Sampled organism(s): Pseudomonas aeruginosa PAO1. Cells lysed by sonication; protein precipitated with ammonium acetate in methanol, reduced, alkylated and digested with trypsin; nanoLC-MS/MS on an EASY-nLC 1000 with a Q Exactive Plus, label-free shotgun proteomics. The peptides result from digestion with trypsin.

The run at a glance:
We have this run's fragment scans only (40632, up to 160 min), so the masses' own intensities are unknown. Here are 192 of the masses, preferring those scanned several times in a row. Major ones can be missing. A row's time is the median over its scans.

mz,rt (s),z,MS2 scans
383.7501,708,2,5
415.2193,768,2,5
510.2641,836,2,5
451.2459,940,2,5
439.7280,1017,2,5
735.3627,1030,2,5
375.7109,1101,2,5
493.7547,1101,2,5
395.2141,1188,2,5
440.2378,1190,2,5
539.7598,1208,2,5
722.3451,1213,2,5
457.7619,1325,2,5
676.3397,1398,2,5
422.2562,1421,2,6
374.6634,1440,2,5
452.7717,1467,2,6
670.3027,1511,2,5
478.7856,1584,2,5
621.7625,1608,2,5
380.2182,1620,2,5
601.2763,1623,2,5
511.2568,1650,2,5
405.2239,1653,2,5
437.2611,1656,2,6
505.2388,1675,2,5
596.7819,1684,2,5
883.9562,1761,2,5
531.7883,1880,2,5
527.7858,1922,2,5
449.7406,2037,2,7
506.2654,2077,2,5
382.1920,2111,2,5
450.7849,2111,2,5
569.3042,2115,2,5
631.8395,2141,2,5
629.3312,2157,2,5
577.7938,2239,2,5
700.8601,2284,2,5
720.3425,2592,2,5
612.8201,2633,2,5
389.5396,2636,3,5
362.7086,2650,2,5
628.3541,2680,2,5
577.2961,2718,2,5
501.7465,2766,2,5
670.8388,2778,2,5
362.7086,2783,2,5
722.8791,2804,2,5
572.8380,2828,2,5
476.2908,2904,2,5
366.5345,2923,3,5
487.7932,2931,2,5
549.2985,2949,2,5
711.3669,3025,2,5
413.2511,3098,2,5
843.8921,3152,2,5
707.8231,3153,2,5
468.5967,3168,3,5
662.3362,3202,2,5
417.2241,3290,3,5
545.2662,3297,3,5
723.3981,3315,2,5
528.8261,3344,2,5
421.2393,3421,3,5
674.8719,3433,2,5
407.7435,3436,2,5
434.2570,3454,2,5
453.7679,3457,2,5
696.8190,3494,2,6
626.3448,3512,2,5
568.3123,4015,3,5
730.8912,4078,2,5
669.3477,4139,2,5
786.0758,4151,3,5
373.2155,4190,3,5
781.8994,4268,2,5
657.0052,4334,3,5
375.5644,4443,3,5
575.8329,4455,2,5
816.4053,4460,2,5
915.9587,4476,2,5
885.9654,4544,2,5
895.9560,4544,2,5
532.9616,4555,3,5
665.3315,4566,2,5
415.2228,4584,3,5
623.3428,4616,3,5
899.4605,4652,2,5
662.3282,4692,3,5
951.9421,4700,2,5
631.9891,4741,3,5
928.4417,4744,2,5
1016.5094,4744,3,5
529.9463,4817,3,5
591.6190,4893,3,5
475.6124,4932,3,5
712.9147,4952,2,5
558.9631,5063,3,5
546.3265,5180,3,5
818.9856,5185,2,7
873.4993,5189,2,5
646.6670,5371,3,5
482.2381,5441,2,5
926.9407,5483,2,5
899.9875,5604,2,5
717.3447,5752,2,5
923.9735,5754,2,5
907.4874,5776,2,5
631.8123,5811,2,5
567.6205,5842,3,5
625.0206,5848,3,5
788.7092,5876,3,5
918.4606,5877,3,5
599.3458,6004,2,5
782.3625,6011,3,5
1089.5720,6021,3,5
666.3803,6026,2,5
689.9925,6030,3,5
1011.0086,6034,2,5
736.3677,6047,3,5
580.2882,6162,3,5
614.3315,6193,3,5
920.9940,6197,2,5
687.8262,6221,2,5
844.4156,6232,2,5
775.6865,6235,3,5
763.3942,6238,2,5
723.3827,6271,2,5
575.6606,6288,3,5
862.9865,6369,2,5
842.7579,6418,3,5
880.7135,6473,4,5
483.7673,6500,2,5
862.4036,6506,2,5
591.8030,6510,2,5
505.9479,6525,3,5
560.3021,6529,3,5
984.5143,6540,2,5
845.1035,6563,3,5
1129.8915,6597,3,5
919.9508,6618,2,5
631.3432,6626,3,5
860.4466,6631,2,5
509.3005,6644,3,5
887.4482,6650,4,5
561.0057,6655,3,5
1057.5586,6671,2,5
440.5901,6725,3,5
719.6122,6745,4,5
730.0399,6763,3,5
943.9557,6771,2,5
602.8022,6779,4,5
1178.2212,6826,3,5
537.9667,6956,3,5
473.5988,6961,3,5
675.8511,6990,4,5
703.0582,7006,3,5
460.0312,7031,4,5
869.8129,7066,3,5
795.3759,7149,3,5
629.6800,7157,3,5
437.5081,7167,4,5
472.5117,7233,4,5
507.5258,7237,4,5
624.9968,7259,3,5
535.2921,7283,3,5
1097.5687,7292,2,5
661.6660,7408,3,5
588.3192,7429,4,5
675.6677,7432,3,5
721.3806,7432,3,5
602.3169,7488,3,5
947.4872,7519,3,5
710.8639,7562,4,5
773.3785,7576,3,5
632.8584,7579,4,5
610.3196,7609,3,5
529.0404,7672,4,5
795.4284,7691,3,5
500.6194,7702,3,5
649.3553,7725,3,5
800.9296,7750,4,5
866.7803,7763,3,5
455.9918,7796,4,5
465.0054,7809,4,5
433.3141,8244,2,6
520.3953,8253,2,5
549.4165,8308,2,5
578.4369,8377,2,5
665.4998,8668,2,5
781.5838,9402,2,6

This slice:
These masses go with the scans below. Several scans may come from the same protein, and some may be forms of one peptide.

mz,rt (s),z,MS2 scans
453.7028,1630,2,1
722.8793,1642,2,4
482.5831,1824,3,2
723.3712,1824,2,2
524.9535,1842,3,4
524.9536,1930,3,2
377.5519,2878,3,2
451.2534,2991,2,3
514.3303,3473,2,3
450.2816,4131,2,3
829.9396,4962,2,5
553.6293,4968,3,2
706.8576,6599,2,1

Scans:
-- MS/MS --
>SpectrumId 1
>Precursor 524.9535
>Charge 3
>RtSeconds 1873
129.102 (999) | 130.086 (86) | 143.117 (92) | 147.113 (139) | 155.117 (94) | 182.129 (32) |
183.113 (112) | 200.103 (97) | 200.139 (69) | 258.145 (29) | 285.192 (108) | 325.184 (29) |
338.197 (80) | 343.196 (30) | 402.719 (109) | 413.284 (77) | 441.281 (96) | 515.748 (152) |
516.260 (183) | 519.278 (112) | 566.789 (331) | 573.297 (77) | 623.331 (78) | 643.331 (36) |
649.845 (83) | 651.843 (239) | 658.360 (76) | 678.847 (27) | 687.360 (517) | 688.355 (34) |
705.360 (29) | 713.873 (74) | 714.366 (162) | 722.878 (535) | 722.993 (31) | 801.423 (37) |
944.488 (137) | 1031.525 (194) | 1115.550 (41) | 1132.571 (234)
Fragment assignments: 147.11 y_1 +K; 573.30 y_5; 944.49 y_9; 1031.53 y_10 +S; 516.26 y_10^2; 1132.57 y_11 +T; 566.79 y_11^2; 623.33 y_12^2 +I; 651.84 y_13^2 +G; 687.36 y_14^2 +A; 722.88 y_15^2 +A; 200.14 b_2 +KA; 441.28 b_5 +AGI; 649.85 b_14^2; 713.87 b_15^2 +Q; 129.10 y_1-H2O; 130.09 y_1-NH3; 258.15 y_2-NH3; 1115.55 y_11-NH3; 643.33 y_13-NH3^2; 678.85 y_14-NH3^2; 714.37 y_15-NH3^2; 182.13 b_2-H2O; 183.11 b_2-NH3; 705.36 b_15-NH3^2; 413.28 a_5; 519.28 parent-NH3^3; 200.10 int AAG; 343.20 int AGIT
Plausible peptides:
- KAAGITSGSARPNSQK (confidence 99%)
From: Large ribosomal subunit protein uL11 (rplK, Q9HWC5)

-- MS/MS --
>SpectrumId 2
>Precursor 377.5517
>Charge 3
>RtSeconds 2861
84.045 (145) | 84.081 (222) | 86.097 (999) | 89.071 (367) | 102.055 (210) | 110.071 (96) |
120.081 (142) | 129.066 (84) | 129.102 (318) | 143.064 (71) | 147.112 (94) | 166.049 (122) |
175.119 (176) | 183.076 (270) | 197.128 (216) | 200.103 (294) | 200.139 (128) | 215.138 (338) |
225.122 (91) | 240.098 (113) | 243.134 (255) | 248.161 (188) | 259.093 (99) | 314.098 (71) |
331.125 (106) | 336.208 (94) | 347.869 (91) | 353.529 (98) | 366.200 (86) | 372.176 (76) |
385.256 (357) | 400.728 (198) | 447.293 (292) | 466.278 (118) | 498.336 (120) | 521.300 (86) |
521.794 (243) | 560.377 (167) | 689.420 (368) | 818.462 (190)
Fragment assignments: 147.11 y_1 +K; 248.16 y_2 +T; 447.29 y_4 +AK; 560.38 y_5 +I; 689.42 y_6 +E; 818.46 y_7 +E; 466.28 y_8^2 +L; 200.10 b_2 +AQ; 129.10 y_1-H2O; 336.21 y_6-H2O^2; 400.73 y_7-H2O^2; 521.30 y_9-H2O^2; 521.79 y_9-NH3^2; 183.08 b_2-NH3; 200.14 int AK; 215.14 int LE-CO; 225.12 int LE-H2O; 243.13 int LE; 259.09 int EE; 372.18 int LEE; 84.05 immonium E-H2O; 84.08 immonium K-NH3; 86.10 immonium L/I; 102.06 immonium E
Plausible peptides:
- AQLEEIAKTK (confidence 99%)
From: Large ribosomal subunit protein uL11 (rplK, Q9HWC5)

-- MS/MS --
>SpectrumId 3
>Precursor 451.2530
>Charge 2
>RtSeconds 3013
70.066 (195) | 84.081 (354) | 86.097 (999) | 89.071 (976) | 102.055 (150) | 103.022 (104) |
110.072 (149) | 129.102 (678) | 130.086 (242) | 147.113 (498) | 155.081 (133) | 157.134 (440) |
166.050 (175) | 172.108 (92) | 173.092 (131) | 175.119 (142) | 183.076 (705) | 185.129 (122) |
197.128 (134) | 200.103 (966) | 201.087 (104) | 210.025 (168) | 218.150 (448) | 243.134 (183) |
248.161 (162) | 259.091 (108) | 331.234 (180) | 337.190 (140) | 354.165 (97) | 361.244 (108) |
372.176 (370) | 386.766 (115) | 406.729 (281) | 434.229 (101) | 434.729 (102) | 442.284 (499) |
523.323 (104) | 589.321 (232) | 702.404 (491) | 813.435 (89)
Compared with scan 2, the neutral mass is about 229.14 Da lighter. Recurring here: that scan's b_2 and y_1. Moved by the same mass: scan 2's y_4 to 218.15 (y_2 here), y_5 to 331.23 (y_3 here), y_7 to 589.32 (y_5 here).
Fragment assignments: 147.11 y_1 +K; 218.15 y_2 +A; 331.23 y_3 +I; 589.32 y_5 +EE; 702.40 y_6 +L; 200.10 b_2 +AQ; 129.10 y_1-H2O; 130.09 y_1-NH3; 813.44 y_7-NH3; 406.73 y_7-H2O^2; 183.08 b_2-NH3; 172.11 a_2; 157.13 int IA-CO; 185.13 int IA; 243.13 int LE; 259.09 int EE; 354.17 int LEE-H2O; 372.18 int LEE; 84.08 immonium K-NH3; 86.10 immonium L/I; 102.06 immonium E
Plausible peptides:
- AQLEEIAK (confidence 99%)
From: Large ribosomal subunit protein uL11 (rplK, Q9HWC5)

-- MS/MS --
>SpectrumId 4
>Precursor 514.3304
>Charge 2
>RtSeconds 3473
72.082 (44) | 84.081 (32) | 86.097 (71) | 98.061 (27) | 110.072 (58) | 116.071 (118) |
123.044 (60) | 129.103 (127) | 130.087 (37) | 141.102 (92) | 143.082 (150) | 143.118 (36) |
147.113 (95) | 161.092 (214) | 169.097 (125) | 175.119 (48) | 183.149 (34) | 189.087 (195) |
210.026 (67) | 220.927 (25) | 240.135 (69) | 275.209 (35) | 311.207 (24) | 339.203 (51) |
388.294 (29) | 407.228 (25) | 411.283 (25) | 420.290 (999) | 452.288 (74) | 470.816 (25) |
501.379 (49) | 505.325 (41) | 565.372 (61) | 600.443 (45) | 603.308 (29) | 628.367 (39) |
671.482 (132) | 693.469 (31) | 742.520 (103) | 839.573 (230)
Fragment assignments: 147.11 y_1 +K; 275.21 y_2 +K; 388.29 y_3 +L; 501.38 y_4 +L; 600.44 y_5 +V; 671.48 y_6 +A; 742.52 y_7 +A; 839.57 y_8 +P; 420.29 y_8^2; 470.82 y_9^2 +T; 189.09 b_2 +ST; 129.10 y_1-H2O; 130.09 y_1-NH3; 161.09 a_2; 505.33 parent-H2O^2; 141.10 int PA-CO; 143.08 int AA; 169.10 int PA; 240.14 int PAA; 339.20 int PAAV; 452.29 int PAAVL; 565.37 int PAAVLL; 72.08 immonium V; 84.08 immonium K-NH3; 86.10 immonium L/I
Plausible peptides:
- STPAAVLLKK (confidence 99%)
From: Large ribosomal subunit protein uL11 (rplK, Q9HWC5)

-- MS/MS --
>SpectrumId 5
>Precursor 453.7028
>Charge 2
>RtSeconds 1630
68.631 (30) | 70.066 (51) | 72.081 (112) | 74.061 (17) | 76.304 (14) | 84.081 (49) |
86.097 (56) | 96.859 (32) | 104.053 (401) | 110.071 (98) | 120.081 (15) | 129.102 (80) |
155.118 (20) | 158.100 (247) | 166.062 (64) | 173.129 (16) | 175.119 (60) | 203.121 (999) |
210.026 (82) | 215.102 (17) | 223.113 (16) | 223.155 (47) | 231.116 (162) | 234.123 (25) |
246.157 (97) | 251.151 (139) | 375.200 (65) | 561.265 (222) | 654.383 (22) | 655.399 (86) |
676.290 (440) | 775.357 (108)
Fragment assignments: 175.12 y_1 +R; 246.16 y_2 +A; 375.20 y_3 +E; 561.27 y_5 +GE; 676.29 y_6 +D; 775.36 y_7 +V; 231.12 b_2 +MV; 203.12 a_2; 215.10 int VD; 72.08 immonium V; 104.05 immonium M
Plausible peptides:
- MVDGEEAR (confidence 99%)
From: Probable enoyl-CoA hydratase/isomerase (PA1821, Q9I2S4)

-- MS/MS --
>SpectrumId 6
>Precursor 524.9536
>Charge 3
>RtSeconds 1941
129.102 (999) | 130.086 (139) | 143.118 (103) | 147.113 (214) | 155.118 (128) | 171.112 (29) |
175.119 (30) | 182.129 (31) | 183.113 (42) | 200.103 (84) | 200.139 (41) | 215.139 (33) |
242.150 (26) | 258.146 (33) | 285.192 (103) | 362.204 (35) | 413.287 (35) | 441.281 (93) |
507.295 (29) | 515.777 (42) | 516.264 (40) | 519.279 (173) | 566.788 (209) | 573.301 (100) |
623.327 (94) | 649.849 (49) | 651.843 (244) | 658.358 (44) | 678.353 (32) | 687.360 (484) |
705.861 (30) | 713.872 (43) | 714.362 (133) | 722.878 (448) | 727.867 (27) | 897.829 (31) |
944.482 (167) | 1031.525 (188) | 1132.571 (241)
The same precursor as scan 1. Recurring here: scan 1's y_10, y_10^2, y_11, y_11^2, y_12^2, y_13^2, y_14^2 and y_15^2.
Fragment assignments: 147.11 y_1 +K; 362.20 y_3 +SQ; 573.30 y_5 +PN; 944.48 y_9; 1031.53 y_10 +S; 516.26 y_10^2; 1132.57 y_11 +T; 566.79 y_11^2; 623.33 y_12^2 +I; 651.84 y_13^2 +G; 687.36 y_14^2 +A; 722.88 y_15^2 +A; 200.14 b_2 +KA; 441.28 b_5 +AGI; 649.85 b_14^2; 713.87 b_15^2 +Q; 129.10 y_1-H2O; 130.09 y_1-NH3; 258.15 y_2-NH3; 678.35 y_14-H2O^2; 714.36 y_15-NH3^2; 182.13 b_2-H2O; 183.11 b_2-NH3; 413.29 a_5; 519.28 parent-NH3^3; 143.12 int GI-CO; 171.11 int GI; 200.10 int AAG; 215.14 int IT; 242.15 int AGI
Plausible peptides:
- KAAGITSGSARPNSQK (confidence 99%)
From: Large ribosomal subunit protein uL11 (rplK, Q9HWC5)

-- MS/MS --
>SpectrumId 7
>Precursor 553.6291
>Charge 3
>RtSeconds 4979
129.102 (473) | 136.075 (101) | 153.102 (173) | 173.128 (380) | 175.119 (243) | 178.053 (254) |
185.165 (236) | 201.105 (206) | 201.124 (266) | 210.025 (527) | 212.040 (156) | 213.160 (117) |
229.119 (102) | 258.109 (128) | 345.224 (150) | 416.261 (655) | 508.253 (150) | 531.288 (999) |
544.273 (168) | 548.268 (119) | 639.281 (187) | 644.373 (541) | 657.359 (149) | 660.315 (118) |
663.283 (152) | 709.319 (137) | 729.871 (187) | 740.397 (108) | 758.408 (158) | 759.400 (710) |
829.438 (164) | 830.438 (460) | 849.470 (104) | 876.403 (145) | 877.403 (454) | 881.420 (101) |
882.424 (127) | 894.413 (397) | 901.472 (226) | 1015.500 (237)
Fragment assignments: 175.12 y_1 +R; 345.22 y_3 +AV; 416.26 y_4 +A; 531.29 y_5 +D; 644.37 y_6 +L; 759.40 y_7 +D; 830.44 y_8 +A; 901.47 y_9 +A; 544.27 b_5; 657.36 b_6 +L; 758.41 b_7 +T; 829.44 b_8 +A; 1015.50 b_10 +AD; 508.25 b_10^2; 740.40 b_7-H2O; 201.12 int DL-CO; 229.12 int DL; 258.11 int AAD
Plausible peptides:
- TKQADLTAADLDAAVR (confidence 99%)
From: Large ribosomal subunit protein uL11 (rplK, Q9HWC5)

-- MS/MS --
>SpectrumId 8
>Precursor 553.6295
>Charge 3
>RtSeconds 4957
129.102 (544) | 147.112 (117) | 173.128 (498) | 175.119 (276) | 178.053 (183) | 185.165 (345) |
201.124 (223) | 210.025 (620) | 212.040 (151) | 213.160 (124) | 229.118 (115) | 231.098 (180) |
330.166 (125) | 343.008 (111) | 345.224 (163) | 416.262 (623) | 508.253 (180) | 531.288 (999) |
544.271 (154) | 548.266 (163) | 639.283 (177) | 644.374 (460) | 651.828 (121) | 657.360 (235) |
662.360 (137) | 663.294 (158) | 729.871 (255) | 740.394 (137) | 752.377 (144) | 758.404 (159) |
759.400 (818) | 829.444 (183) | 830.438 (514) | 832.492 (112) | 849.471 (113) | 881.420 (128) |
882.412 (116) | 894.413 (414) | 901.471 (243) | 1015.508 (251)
The same precursor as scan 7 and at about the same time. Shared peaks include scan 7's y_1, y_3, y_4, y_5, y_6, y_7, y_8 and y_9.
Fragment assignments: 175.12 y_1 +R; 345.22 y_3 +AV; 416.26 y_4 +A; 531.29 y_5 +D; 644.37 y_6 +L; 759.40 y_7 +D; 830.44 y_8 +A; 901.47 y_9 +A; 544.27 b_5; 657.36 b_6 +L; 758.40 b_7 +T; 829.44 b_8 +A; 1015.51 b_10 +AD; 508.25 b_10^2; 740.39 b_7-H2O; 201.12 int DL-CO; 229.12 int DL; 330.17 int DLT
Plausible peptides:
- TKQADLTAADLDAAVR (confidence 99%)
From: Large ribosomal subunit protein uL11 (rplK, Q9HWC5)

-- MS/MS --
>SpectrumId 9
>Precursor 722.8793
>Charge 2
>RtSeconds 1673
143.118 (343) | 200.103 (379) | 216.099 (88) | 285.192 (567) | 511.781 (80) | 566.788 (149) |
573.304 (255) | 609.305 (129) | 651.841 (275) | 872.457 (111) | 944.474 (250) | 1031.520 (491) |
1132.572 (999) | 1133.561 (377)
Compared with scan 1, the neutral mass is about 128.09 Da lighter. The peaks in common include scan 1's y_5, y_10, y_11, y_11^2 and y_13^2.
Fragment assignments: 573.30 y_5; 1031.52 y_10; 1132.57 y_11 +T; 566.79 y_11^2; 651.84 y_13^2 +GI; 200.10 b_3 +AAG; 872.46 b_10; 216.10 int SQ
Plausible peptides:
- AAGITSGSARPNSQK (confidence 90%)
From: Large ribosomal subunit protein uL11 (rplK, Q9HWC5)

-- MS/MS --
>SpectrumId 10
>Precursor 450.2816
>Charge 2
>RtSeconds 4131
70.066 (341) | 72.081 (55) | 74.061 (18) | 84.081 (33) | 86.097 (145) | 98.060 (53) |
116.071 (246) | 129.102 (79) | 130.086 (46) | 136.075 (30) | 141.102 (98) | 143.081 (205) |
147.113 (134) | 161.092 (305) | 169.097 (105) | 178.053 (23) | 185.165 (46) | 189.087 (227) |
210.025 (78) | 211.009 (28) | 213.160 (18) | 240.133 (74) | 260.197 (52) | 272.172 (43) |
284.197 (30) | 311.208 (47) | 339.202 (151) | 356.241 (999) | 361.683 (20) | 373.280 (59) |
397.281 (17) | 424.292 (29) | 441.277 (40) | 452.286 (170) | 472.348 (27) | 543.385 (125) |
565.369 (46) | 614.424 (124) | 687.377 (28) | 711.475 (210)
Compared with scan 4, this peptide measures about 128.10 Da lighter. Recurring here: scan 4's b_2 and y_1. Moved by the same mass: scan 4's y_3 to 260.20 (y_2 here), y_4 to 373.28 (y_3 here), y_5 to 472.35 (y_4 here), y_6 to 543.39 (y_5 here), y_7 to 614.42 (y_6 here).
Fragment assignments: 147.11 y_1 +K; 260.20 y_2 +L; 373.28 y_3 +L; 472.35 y_4 +V; 543.39 y_5 +A; 614.42 y_6 +A; 711.48 y_7 +P; 356.24 y_7^2; 189.09 b_2 +ST; 129.10 y_1-H2O; 130.09 y_1-NH3; 161.09 a_2; 441.28 parent-H2O^2; 141.10 int PA-CO; 143.08 int AA; 169.10 int PA; 185.17 int VL-CO; 213.16 int VL; 240.13 int PAA; 284.20 int AVL; 339.20 int PAAV; 397.28 int AVLL; 452.29 int PAAVL; 565.37 int PAAVLL; 70.07 immonium P; 72.08 immonium V; 74.06 immonium T; 84.08 immonium K-NH3; 86.10 immonium L/I
Plausible peptides:
- STPAAVLLK (confidence 99%)
From: Large ribosomal subunit protein uL11 (rplK, Q9HWC5)

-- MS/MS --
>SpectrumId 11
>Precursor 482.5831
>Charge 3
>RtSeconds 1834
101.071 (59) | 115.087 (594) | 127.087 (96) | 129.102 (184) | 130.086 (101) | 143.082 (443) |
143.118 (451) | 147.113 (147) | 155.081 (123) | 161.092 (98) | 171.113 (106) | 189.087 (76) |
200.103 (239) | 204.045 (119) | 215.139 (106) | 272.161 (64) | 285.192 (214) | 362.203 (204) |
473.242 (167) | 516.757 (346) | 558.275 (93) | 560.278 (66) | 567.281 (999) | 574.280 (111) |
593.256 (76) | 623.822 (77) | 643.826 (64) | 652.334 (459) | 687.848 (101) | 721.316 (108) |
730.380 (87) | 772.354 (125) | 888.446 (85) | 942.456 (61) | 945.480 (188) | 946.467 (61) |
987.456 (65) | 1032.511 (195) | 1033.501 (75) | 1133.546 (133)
Against scan 9, the neutral mass is about 0.98 Da heavier. Shared peaks include that scan's b_3. Shifted by that mass, divided by the ion's charge: that scan's y_5 to 574.28, y_10 to 1032.51, y_11 to 1133.55, y_11^2 to 567.28, y_13^2 to 652.33.
Fragment assignments: 147.11 y_1 +K; 362.20 y_3 +SQ; 574.28 y_5 +PN[Deamidated]; 730.38 y_6 +R; 888.45 y_8 +SA; 945.48 y_9 +G; 473.24 y_9^2; 1032.51 y_10 +S; 516.76 y_10^2; 1133.55 y_11 +T; 567.28 y_11^2; 623.82 y_12^2 +I; 652.33 y_13^2 +G; 687.85 y_14^2 +A; 143.08 b_2 +AA; 200.10 b_3 +G; 129.10 y_1-H2O; 130.09 y_1-NH3; 558.28 y_11-H2O^2; 643.83 y_13-NH3^2; 115.09 a_2; 143.12 int GI-CO; 161.09 int TS-CO; 171.11 int GI; 189.09 int TS; 215.14 int IT; 272.16 int GIT; 101.07 immonium Q
Plausible peptides:
- AAGITSGSARPN[Deamidated]SQK (confidence 98%)
From: Large ribosomal subunit protein uL11 (rplK, Q9HWC5)

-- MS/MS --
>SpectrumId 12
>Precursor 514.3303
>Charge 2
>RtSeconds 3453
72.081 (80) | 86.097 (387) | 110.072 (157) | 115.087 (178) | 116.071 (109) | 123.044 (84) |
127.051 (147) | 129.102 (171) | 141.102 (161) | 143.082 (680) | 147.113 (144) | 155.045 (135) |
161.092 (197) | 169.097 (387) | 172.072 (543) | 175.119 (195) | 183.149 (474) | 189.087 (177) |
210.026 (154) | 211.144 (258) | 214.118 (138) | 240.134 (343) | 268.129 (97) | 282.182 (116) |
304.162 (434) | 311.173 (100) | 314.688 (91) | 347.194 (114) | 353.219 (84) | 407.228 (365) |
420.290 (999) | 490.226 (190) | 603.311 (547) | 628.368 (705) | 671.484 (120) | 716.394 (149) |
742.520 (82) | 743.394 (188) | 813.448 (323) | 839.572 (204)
Same precursor as scan 4 and at about the same time. The peaks in common include scan 4's b_2, y_1, y_6, y_7, y_8 and y_8^2.
Fragment assignments: 147.11 y_1 +K; 671.48 y_6; 742.52 y_7 +A; 839.57 y_8 +P; 420.29 y_8^2; 189.09 b_2 +ST; 129.10 y_1-H2O; 268.13 b_3-H2O; 161.09 a_2; 240.13 int PAA; 72.08 immonium V; 86.10 immonium L/I
Plausible peptides:
- STPAAVLLKK (confidence 90%)
From: Large ribosomal subunit protein uL11 (rplK, Q9HWC5)

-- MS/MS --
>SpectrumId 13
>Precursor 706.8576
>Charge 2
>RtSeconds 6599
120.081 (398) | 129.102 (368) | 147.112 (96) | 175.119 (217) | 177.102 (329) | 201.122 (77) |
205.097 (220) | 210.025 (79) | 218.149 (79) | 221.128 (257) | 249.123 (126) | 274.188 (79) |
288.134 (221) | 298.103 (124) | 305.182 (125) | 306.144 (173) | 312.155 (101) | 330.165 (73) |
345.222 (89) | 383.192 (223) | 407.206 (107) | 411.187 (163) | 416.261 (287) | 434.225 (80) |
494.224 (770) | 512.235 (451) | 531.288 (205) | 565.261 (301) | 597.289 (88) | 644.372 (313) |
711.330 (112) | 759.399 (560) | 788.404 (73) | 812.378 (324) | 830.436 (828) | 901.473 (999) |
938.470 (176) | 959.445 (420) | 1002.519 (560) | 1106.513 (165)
Against scan 7, this peptide measures about 246.16 Da lighter. Shared peaks include that scan's y_1, y_3, y_4, y_5, y_6, y_7, y_8 and y_9. Moved by the same mass: scan 7's b_5 to 298.10 (b_3 here), b_6 to 411.19 (b_4 here), b_7 to 512.24 (b_5 here).
Fragment assignments: 175.12 y_1 +R; 274.19 y_2 +V; 345.22 y_3 +A; 416.26 y_4 +A; 531.29 y_5 +D; 644.37 y_6 +L; 759.40 y_7 +D; 830.44 y_8 +A; 901.47 y_9 +A; 1002.52 y_10 +T; 298.10 b_3 +[Gln->pyro-Glu]-QAD; 411.19 b_4 +L; 512.24 b_5 +T; 407.21 y_8-NH3^2; 494.22 b_5-H2O; 565.26 b_6-H2O; 383.19 a_4; 312.16 int DLT-H2O; 330.17 int DLT
Plausible peptides:
- [Gln->pyro-Glu]-QADLTAADLDAAVR (confidence 99%)
From: Large ribosomal subunit protein uL11 (rplK, Q9HWC5)

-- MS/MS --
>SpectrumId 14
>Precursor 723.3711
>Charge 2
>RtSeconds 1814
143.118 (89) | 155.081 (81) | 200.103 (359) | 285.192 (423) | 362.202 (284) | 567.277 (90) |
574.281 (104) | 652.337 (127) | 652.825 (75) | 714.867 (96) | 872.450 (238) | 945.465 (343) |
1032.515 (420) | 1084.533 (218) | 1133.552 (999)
The same neutral mass as scan 11, at another charge and at about the same time. The peaks in common include scan 11's b_3, y_3, y_5, y_9, y_10, y_11, y_11^2 and y_13^2.
Fragment assignments: 362.20 y_3 +SQK; 574.28 y_5 +PN[Deamidated]; 945.47 y_9; 1032.52 y_10 +S; 1133.55 y_11 +T; 567.28 y_11^2; 652.34 y_13^2 +GI; 200.10 b_3 +AAG; 872.45 b_10; 1084.53 b_12 +PN[Deamidated]; 714.87 parent-NH3^2
Plausible peptides:
- AAGITSGSARPN[Deamidated]SQK (confidence 99%)
From: Large ribosomal subunit protein uL11 (rplK, Q9HWC5)

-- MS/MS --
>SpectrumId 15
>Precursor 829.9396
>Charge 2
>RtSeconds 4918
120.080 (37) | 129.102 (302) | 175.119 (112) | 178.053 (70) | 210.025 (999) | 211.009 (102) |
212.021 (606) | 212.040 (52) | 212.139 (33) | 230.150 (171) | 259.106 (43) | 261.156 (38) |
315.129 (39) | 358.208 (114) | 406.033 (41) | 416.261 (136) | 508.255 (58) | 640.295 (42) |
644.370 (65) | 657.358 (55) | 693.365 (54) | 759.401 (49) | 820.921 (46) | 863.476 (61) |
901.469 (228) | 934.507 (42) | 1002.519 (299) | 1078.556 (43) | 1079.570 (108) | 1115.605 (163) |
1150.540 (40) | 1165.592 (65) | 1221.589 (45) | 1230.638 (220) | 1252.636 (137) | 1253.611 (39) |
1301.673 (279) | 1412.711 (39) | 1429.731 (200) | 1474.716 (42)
The same neutral mass as scan 7, at another charge. Recurring here: that scan's b_6, b_10^2, y_1, y_4, y_6, y_7 and y_9.
Fragment assignments: 175.12 y_1 +R; 416.26 y_4 +AAV; 644.37 y_6 +LD; 759.40 y_7 +D; 901.47 y_9 +AA; 1002.52 y_10 +T; 1115.61 y_11 +L; 1230.64 y_12 +D; 1301.67 y_13 +A; 1429.73 y_14 +Q; 230.15 b_2 +TK; 358.21 b_3 +Q; 657.36 b_6 +ADL; 508.26 b_10^2; 1412.71 y_14-NH3; 212.14 b_2-H2O; 315.13 int QAD
Plausible peptides:
- TKQADLTAADLDAAVR (confidence 99%)
From: Large ribosomal subunit protein uL11 (rplK, Q9HWC5)

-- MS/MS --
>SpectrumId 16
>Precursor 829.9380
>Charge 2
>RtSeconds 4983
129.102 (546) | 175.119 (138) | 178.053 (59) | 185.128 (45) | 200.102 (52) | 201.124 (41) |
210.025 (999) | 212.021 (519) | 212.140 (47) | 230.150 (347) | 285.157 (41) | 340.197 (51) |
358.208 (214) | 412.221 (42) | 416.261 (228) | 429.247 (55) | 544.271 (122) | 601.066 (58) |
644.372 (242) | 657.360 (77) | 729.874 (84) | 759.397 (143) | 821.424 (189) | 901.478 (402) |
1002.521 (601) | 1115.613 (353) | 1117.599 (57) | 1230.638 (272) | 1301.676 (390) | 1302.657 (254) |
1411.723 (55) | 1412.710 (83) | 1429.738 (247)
The same precursor as scan 15. The peaks in common include scan 15's y_6, y_7, y_9, y_10, y_11, y_12, y_13 and y_14.
Fragment assignments: 175.12 y_1 +R; 416.26 y_4 +AAV; 644.37 y_6 +LD; 759.40 y_7 +D; 901.48 y_9 +AA; 1002.52 y_10 +T; 1115.61 y_11 +L; 1230.64 y_12 +D; 1301.68 y_13 +A; 1429.74 y_14 +Q; 230.15 b_2 +TK; 358.21 b_3 +Q; 429.25 b_4 +A; 544.27 b_5 +D; 657.36 b_6 +L; 1411.72 y_14-H2O; 1412.71 y_14-NH3; 212.14 b_2-H2O; 340.20 b_3-H2O; 412.22 b_4-NH3; 821.42 parent-NH3^2; 200.10 int QA
Plausible peptides:
- TKQADLTAADLDAAVR (confidence 99%)
From: Large ribosomal subunit protein uL11 (rplK, Q9HWC5)

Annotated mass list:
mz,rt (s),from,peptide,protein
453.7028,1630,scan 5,MVDGEEAR,Probable enoyl-CoA hydratase/isomerase (Q9I2S4)
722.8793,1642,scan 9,AAGITSGSARPNSQK,rplK
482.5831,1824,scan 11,AAGITSGSARPN[Deamidated]SQK,rplK
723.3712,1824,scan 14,AAGITSGSARPN[Deamidated]SQK,rplK
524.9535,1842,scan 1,KAAGITSGSARPNSQK,rplK
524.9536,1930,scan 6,KAAGITSGSARPNSQK,rplK
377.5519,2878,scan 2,AQLEEIAKTK,rplK
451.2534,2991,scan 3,AQLEEIAK,rplK
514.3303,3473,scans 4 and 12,STPAAVLLKK,rplK
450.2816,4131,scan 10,STPAAVLLK,rplK
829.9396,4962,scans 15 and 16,TKQADLTAADLDAAVR,rplK
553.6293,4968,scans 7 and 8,TKQADLTAADLDAAVR,rplK
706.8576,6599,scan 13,[Gln->pyro-Glu]-QADLTAADLDAAVR,rplK

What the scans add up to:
- Scans 1, 2, 3, 4, 6, 7, 8, 9, 10, 11, 12, 13, 14, 15 and 16: 8 peptides of Large ribosomal subunit protein uL11 (rplK, Q9HWC5). These scans cover residues 73-97 and 104-127 of its 143 residues.